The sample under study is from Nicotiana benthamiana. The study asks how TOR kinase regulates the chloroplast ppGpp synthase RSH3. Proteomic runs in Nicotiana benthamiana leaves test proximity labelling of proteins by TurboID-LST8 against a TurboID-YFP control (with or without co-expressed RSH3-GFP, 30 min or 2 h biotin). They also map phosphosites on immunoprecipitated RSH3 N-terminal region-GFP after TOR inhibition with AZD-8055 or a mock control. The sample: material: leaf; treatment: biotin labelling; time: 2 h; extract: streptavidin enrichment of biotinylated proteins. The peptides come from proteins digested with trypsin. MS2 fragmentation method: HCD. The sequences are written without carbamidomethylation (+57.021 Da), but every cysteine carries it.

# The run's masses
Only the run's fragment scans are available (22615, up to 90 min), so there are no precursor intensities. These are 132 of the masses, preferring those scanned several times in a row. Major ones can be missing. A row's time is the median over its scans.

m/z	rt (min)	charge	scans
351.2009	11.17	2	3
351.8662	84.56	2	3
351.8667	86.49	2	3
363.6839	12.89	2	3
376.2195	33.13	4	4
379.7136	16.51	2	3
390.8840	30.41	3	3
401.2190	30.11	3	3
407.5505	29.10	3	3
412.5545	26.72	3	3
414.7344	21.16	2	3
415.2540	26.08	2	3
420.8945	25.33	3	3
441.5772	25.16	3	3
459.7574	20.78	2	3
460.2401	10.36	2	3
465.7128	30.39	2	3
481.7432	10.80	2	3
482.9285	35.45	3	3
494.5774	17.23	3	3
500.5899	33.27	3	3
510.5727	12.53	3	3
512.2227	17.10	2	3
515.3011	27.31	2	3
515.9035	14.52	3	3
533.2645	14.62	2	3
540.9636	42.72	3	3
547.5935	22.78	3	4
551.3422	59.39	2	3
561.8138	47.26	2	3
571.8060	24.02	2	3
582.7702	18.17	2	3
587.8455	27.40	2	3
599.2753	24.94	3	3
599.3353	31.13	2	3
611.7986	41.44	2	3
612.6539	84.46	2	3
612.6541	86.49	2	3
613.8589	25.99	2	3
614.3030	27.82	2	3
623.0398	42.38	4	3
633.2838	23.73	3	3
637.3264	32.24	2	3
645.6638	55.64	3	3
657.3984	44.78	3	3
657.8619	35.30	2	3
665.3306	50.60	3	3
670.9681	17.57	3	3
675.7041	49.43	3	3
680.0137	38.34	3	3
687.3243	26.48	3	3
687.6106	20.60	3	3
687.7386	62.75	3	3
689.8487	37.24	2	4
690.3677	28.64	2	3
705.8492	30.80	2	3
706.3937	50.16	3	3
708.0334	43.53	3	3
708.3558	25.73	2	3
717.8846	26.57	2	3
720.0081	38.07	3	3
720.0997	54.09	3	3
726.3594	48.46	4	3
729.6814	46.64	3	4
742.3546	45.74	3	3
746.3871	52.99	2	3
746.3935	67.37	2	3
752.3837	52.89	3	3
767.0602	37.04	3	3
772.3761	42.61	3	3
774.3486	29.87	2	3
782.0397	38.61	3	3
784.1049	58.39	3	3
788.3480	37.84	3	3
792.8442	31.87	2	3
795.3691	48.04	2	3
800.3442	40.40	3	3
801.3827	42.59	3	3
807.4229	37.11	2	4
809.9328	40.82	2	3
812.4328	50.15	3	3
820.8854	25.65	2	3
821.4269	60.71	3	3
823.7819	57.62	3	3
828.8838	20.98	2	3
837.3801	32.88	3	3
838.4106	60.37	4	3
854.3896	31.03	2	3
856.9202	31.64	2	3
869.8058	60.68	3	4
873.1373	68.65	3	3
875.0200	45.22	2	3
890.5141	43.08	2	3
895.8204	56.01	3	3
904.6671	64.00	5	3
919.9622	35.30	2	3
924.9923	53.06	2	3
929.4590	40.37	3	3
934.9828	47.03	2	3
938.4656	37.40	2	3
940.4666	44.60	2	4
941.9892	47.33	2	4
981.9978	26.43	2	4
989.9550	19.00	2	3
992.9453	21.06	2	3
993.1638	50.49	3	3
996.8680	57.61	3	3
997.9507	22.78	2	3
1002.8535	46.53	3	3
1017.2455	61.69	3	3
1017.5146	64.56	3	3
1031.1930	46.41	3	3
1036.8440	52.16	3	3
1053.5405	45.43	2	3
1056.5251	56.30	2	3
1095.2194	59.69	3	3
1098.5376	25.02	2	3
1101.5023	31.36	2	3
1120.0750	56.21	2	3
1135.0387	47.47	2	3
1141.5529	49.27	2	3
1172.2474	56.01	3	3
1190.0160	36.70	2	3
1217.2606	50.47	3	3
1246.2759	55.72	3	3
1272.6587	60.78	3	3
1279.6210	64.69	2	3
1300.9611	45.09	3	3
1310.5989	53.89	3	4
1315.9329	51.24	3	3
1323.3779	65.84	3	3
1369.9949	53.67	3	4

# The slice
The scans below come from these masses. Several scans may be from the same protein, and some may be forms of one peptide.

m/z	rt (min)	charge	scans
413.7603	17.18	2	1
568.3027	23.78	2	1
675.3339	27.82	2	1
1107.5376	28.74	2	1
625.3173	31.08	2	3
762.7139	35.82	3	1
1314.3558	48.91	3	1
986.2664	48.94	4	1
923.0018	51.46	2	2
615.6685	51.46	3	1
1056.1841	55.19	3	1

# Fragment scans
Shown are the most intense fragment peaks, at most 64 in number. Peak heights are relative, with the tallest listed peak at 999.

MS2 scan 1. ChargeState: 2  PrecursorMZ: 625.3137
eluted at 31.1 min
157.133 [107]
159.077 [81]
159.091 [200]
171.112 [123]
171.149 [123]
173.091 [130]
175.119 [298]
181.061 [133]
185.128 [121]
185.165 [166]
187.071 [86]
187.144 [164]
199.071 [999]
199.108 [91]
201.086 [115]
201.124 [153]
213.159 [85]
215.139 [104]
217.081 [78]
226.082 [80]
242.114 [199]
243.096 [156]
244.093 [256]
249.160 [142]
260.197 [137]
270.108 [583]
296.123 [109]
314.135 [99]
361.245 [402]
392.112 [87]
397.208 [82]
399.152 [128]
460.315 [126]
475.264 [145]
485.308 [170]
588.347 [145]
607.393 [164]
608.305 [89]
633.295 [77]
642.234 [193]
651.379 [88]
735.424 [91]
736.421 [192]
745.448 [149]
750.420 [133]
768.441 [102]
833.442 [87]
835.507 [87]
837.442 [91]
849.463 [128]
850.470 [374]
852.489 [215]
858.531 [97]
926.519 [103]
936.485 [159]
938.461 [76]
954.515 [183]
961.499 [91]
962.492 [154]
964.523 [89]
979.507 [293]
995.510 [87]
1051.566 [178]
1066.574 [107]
Fragment assignments:
  175.119 y1
  475.264 y4
  588.347 y5
  735.424 y6
  849.463 y7
  936.485 y8
  243.096 b2
  314.135 b3
  296.123 b3-H2O
Proposed sequence: (+42.01)-AEASNFLATQR
Match probability: 0.90

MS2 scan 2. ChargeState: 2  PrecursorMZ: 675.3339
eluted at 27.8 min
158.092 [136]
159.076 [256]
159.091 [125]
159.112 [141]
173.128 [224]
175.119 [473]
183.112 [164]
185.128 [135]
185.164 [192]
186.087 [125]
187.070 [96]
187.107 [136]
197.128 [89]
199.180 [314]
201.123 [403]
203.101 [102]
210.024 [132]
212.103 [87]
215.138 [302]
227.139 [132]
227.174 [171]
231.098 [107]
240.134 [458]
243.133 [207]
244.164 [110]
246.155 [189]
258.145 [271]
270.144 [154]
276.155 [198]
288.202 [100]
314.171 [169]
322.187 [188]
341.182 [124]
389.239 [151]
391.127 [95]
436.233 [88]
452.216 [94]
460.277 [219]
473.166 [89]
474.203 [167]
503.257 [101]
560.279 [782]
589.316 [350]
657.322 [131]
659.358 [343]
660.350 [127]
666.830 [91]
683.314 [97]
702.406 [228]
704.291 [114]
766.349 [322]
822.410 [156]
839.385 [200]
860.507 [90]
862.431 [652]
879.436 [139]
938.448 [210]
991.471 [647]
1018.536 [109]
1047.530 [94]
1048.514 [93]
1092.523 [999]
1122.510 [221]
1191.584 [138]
Fragment assignments:
  276.155 y2
  389.239 y3
  460.277 y4
  589.316 y5
  702.406 y6
  862.431 y7
  991.471 y8
  1092.523 y9
  1191.584 y10
  159.076 b2
  258.145 b3
  240.134 b3-H2O
  341.182 b4-H2O
  314.171 int(IEA)
  391.127 int(TEC)
  474.203 int(CIEA)
Proposed sequence: ASVTECIEAIEK
Match probability: 0.99

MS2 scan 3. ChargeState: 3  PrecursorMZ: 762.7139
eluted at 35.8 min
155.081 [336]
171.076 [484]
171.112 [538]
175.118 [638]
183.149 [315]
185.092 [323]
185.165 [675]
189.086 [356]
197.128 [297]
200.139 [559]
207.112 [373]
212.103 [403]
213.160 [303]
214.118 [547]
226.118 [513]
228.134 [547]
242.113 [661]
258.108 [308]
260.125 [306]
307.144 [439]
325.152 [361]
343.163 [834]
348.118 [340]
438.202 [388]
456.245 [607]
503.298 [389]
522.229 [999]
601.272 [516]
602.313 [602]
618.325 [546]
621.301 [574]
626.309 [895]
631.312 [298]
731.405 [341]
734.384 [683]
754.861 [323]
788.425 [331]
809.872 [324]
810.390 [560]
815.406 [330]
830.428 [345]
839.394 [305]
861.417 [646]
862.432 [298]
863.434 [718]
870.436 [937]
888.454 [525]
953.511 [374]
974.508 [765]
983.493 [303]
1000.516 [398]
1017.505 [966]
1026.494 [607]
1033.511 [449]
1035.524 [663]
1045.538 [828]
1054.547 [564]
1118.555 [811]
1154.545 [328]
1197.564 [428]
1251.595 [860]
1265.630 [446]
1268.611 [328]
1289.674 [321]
Fragment assignments:
  307.144 y2
  522.229 y4
  621.301 y5
  734.384 y6
  863.434 y7
  1026.494 y8
  1154.545 y10
  1251.595 y11
  626.309 y11²⁺
  888.454 b9
  1035.524 b10
  870.436 b9-H2O
  1017.505 b10-H2O
  207.112 a2
  226.118 int(PGA)
  228.134 int(GIG)
Proposed sequence: YAKPNSGIGFPGAYELVSQCK
Match probability: 0.90

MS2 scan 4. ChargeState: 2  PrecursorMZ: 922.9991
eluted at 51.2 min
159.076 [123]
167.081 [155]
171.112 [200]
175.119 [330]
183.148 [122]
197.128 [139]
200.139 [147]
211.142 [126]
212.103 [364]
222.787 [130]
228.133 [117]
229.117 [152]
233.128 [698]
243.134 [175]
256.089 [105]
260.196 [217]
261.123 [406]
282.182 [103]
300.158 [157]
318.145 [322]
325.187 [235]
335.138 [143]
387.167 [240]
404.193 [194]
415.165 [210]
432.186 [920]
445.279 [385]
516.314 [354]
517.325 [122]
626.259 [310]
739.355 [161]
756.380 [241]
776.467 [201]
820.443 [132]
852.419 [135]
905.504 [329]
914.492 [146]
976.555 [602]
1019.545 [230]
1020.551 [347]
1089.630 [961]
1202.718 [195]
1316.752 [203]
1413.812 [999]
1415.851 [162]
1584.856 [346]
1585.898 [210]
Fragment assignments:
  260.196 y2
  445.279 y4
  516.314 y5
  776.467 y7
  905.504 y8
  976.555 y9
  1089.630 y10
  1202.718 y11
  1316.752 y12
  1413.812 y13
  1584.856 y15
  261.123 b2
  318.145 b3
  432.186 b4
  756.380 b7
  415.165 b4-NH3
  626.259 b6-NH3
  739.355 b7-NH3
  852.419 b8-NH3
  233.128 a2
  404.193 a4
  914.492 prec-NH3²⁺
  200.139 int(NI-CO)
  212.103 int(NP)
  228.133 int(NI)
  325.187 int(PNI)
  335.138 int(YGN)
Proposed sequence: PYGNPNILAEFIAGQLK
Match probability: 0.99

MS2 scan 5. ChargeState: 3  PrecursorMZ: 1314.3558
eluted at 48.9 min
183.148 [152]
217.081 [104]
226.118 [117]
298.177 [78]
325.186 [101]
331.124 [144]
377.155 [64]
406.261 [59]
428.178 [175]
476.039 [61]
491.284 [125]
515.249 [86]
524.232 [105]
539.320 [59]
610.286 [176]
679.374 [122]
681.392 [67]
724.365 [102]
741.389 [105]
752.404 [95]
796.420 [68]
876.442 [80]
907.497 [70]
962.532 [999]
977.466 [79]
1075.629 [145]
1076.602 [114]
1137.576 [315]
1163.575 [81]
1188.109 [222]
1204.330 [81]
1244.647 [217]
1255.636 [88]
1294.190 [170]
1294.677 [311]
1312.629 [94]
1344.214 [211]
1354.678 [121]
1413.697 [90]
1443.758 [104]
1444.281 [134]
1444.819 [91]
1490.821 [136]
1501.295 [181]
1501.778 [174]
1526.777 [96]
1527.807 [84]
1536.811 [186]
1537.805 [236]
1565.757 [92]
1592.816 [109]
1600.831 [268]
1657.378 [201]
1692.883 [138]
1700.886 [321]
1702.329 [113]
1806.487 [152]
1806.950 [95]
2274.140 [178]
Fragment assignments:
  491.284 y5
  752.404 y7
  962.532 y9
  1075.629 y10
  1490.821 y14
  2274.140 y21
  1137.576 y21²⁺
  1188.109 y22²⁺
  1244.647 y23²⁺
  1294.190 y24²⁺
  1443.758 y27²⁺
  1501.295 y28²⁺
  1536.811 y29²⁺
  1600.831 y30²⁺
  1657.378 y31²⁺
  1700.886 y32²⁺
  217.081 b2
  331.124 b3
  428.178 b4
  741.389 b7
  1255.636 b12
  1354.678 b13
  1527.807 y29-H2O²⁺
  524.232 b5-NH3
  610.286 b6-H2O
  724.365 b7-NH3
  298.177 int(PIS)
  325.186 int(NPI)
  539.320 int(PISLQ)
Proposed sequence: SENPISLQADSLVVLTPDQDKEATSNLLPINFSGLSK
Match probability: 0.99

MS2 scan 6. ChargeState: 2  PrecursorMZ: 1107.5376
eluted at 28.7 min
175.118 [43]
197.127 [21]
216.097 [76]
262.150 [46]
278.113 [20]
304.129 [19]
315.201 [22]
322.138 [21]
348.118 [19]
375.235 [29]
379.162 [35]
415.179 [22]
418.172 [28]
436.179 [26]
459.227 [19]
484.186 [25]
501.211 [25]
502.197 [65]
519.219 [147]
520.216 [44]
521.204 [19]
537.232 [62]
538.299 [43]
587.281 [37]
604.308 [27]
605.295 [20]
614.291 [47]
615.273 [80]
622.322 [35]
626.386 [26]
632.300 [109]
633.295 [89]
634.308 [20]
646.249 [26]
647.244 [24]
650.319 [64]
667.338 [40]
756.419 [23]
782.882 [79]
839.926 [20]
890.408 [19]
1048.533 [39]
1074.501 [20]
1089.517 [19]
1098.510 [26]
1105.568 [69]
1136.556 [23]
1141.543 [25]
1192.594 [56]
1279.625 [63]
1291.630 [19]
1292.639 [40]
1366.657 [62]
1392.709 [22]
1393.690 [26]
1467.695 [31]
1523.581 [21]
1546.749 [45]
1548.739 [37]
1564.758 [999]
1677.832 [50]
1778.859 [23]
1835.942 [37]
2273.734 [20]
Fragment assignments:
  175.118 y1
  262.150 y2
  375.235 y3
  538.299 y4
  667.338 y5
  1048.533 y9
  1105.568 y10
  1192.594 y11
  1279.625 y12
  1366.657 y13
  1467.695 y14
  1564.758 y15
  782.882 y15²⁺
  1677.832 y16
  1778.859 y17
  1835.942 y18
  216.097 b2
  379.162 b3
  436.179 b4
  537.232 b5
  650.319 b6
  1546.749 y15-H2O
  418.172 b4-H2O
  519.219 b5-H2O
  632.300 b6-H2O
  633.295 b6-NH3
  622.322 a6
  278.113 int(NY)
  304.129 int(YGT-H2O)
  322.138 int(YGT)
Proposed sequence: TNYGTIPTSSSGPANVEYISR
Match probability: 0.99

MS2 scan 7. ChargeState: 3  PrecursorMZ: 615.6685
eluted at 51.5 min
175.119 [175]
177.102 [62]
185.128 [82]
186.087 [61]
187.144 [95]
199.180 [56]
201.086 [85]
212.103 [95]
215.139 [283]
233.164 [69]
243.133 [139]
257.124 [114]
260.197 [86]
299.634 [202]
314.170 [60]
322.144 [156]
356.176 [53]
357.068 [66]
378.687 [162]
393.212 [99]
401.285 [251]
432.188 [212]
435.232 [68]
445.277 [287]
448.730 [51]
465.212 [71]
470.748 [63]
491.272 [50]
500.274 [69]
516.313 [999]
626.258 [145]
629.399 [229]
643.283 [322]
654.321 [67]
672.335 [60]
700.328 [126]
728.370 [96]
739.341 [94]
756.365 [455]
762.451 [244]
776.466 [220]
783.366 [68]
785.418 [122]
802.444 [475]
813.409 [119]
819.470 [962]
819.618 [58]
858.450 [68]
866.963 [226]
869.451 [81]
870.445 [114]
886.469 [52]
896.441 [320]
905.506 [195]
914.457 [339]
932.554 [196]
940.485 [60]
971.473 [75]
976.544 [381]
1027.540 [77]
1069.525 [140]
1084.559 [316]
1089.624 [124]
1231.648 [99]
The same neutral mass as scan 4, in a different charge state and at about the same time. The peaks in common include that scan's b7, y2, y4, y5, y7, y8, y9 and y10.
Fragment assignments:
  260.197 y2
  445.277 y4
  516.313 y5
  629.399 y6
  776.466 y7
  905.506 y8
  976.544 y9
  1089.624 y10
  432.188 b4
  643.283 b6
  756.365 b7
  869.451 b8
  940.485 b9
  1069.525 b10
  626.258 b6-NH3
  739.341 b7-NH3
  728.370 a7
  257.124 int(AGQ)
  314.170 int(LAE)
Proposed sequence: PYGNPNILAEFIAGQLK
Match probability: 0.99

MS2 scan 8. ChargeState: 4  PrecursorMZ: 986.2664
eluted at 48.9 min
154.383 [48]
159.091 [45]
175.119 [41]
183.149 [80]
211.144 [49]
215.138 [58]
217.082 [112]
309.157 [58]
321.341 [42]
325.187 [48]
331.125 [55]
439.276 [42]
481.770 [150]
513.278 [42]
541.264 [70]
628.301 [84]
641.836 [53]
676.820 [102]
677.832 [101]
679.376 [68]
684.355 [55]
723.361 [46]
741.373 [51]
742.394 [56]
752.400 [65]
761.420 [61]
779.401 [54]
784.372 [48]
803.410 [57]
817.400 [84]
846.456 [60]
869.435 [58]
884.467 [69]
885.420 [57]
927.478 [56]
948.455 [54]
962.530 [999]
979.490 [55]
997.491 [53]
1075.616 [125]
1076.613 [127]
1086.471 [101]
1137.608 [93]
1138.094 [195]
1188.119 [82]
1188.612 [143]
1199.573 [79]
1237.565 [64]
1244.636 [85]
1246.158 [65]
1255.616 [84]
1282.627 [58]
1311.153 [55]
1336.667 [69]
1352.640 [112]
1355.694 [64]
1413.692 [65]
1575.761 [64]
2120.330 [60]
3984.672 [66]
Fragment assignments:
  752.400 y7
  962.530 y9
  481.770 y9²⁺
  1075.616 y10
  1188.119 y22²⁺
  1244.636 y23²⁺
  217.082 b2
  331.125 b3
  541.264 b5
  628.301 b6
  741.373 b7
  869.435 b8
  1255.616 b12
  723.361 b7-H2O
  1336.667 b13-H2O
  1311.153 b25-H2O²⁺
  183.149 int(PI-CO)
  211.144 int(PI)
  215.138 int(LT)
  325.187 int(NPI)
  1076.613 y10 iso1
  1188.612 y22²⁺ iso1
Proposed sequence: SENPISLQADSLVVLTPDQDKEATSNLLPINFSGLSK via the M+1 peak
Match probability: 0.55
Runners-up: SENPISLQADSLVVLTPDQDKEATSN(+0.98)LLPINFSGLSK - 0.25; SENPISLQADSLVVLTPDQ(+0.98)DKEATSNLLPINFSGLSK - 0.05
The extra dalton could be deamidation or an isotope peak.

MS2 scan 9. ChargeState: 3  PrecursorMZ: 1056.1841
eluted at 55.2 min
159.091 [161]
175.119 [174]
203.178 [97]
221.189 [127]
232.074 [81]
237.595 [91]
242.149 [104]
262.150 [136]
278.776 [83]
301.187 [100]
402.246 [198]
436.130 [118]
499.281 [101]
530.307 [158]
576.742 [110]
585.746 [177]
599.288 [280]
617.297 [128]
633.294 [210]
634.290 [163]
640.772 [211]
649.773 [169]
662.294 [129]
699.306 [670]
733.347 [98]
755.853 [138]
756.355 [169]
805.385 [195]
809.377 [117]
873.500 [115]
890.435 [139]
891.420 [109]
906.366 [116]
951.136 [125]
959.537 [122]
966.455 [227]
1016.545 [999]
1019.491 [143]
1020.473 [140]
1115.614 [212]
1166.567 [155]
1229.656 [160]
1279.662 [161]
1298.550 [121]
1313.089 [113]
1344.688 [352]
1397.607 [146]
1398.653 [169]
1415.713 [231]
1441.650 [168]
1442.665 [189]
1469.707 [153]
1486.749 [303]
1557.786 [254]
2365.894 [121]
Fragment assignments:
  175.119 y1
  402.246 y3
  530.307 y4
  959.537 y8
  1016.545 y9
  1115.614 y10
  1229.656 y11
  1344.688 y12
  1415.713 y13
  1486.749 y14
  1557.786 y15
  436.130 b3
  662.294 b5
  906.366 b7
  1298.550 b10
  1397.607 b11
  1469.707 y14-NH3
  242.149 int(VAA)
Proposed sequence: M(+15.99)CQLLDEYTQVLVAAADNVGSTQLQNIR
Match probability: 0.99

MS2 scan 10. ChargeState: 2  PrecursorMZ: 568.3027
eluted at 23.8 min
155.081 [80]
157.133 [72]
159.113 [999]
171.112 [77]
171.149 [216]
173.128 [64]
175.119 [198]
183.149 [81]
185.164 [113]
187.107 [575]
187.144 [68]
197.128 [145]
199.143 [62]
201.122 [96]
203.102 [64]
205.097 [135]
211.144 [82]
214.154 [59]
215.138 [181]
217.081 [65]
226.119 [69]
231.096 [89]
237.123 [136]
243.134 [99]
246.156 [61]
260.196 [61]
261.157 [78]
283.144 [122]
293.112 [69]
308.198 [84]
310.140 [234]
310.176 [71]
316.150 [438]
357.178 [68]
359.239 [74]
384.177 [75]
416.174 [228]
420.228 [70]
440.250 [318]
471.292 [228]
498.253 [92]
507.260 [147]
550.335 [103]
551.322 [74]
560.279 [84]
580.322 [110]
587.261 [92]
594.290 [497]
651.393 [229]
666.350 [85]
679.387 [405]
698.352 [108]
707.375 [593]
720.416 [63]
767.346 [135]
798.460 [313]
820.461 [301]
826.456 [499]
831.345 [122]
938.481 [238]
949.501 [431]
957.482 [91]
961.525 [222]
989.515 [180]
Fragment assignments:
  260.196 y2
  420.228 y3
  507.260 y4
  594.290 y5
  707.375 y6
  820.461 y7
  949.501 y8
  187.107 b2
  316.150 b3
  159.113 a2
Proposed sequence: SVEIISSCLK
Match probability: 0.99

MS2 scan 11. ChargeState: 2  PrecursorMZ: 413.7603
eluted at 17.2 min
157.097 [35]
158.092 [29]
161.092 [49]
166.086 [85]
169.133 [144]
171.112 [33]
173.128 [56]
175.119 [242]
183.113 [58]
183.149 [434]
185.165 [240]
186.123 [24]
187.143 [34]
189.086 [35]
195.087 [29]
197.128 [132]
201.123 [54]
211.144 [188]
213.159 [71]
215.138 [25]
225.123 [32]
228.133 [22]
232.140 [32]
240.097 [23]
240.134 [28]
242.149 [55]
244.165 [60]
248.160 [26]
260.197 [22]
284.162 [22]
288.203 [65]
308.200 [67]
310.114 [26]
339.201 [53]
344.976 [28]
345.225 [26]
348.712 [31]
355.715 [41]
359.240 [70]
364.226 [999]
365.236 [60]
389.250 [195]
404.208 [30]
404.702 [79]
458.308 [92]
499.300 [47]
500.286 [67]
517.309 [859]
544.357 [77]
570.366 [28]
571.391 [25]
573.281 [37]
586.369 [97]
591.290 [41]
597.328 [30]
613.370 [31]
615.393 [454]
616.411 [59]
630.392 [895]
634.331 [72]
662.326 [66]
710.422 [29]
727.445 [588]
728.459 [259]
Fragment assignments:
  175.119 y1
  288.203 y2
  389.250 y3
  517.309 y4
  630.392 y5
  727.445 y6
  364.226 y6²⁺
  197.128 b2
  158.092 y1-NH3
  499.300 y4-H2O
  500.286 y4-NH3
  613.370 y5-NH3
  710.422 y6-NH3
  355.715 y6-NH3²⁺
  169.133 a2
  183.149 int(PL-CO)
  187.143 int(TI-CO)
  211.144 int(PL)
  215.138 int(TI)
  242.149 int(LQ)
  339.201 int(PLQ)
Proposed sequence: VPLQTIR
Match probability: 0.99

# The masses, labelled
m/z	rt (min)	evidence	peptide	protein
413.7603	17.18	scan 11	VPLQTIR	rps3
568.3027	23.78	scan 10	SVEIISSCLK	Pyruvate kinase 1, cytosolic (A0AC58SHS8)
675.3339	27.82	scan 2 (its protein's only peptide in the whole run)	ASVTECIEAIEK	Uncharacterized protein LOC104233475 (A0A1U7X662) (rests on one peptide)
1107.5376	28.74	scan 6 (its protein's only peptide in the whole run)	TNYGTIPTSSSGPANVEYISR	PRA1 family protein (A0A1U7V8M8) (rests on one peptide)
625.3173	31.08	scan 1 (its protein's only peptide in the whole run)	(+42.01)-AEASNFLATQR	Short-chain dehydrogenase/reductase (A0A1U7YHG7) (rests on one peptide)
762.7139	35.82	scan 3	YAKPNSGIGFPGAYELVSQCK	NHL repeat-containing protein 2 (A0A1S3YFK6)
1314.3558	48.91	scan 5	SENPISLQADSLVVLTPDQDKEATSNLLPINFSGLSK	Pyruvate kinase 1, cytosolic (A0AC58SHS8)
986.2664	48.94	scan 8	SENPISLQADSLVVLTPDQDKEATSNLLPINFSGLSK via the M+1 peak (uncertain)	Pyruvate kinase 1, cytosolic (A0AC58SHS8)
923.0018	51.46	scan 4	PYGNPNILAEFIAGQLK	rps3
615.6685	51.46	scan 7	PYGNPNILAEFIAGQLK	rps3
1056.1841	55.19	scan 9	M(+15.99)CQLLDEYTQVLVAAADNVGSTQLQNIR	60S acidic ribosomal protein P0 (A0A1U7XYU9)

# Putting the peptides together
- Scans 4, 7 and 11: 2 peptides of Small ribosomal subunit protein uS3c (rps3, Q3C1L6, Nicotiana sylvestris). These scans cover residues 120-136 and 184-190 of its 218 residues.
- Scans 5, 8 and 10: 2 peptides of Pyruvate kinase 1, cytosolic (LOC107803087, A0AC58SHS8, Nicotiana tabacum). These scans cover residues 42-51 and 104-140 of its 533 residues.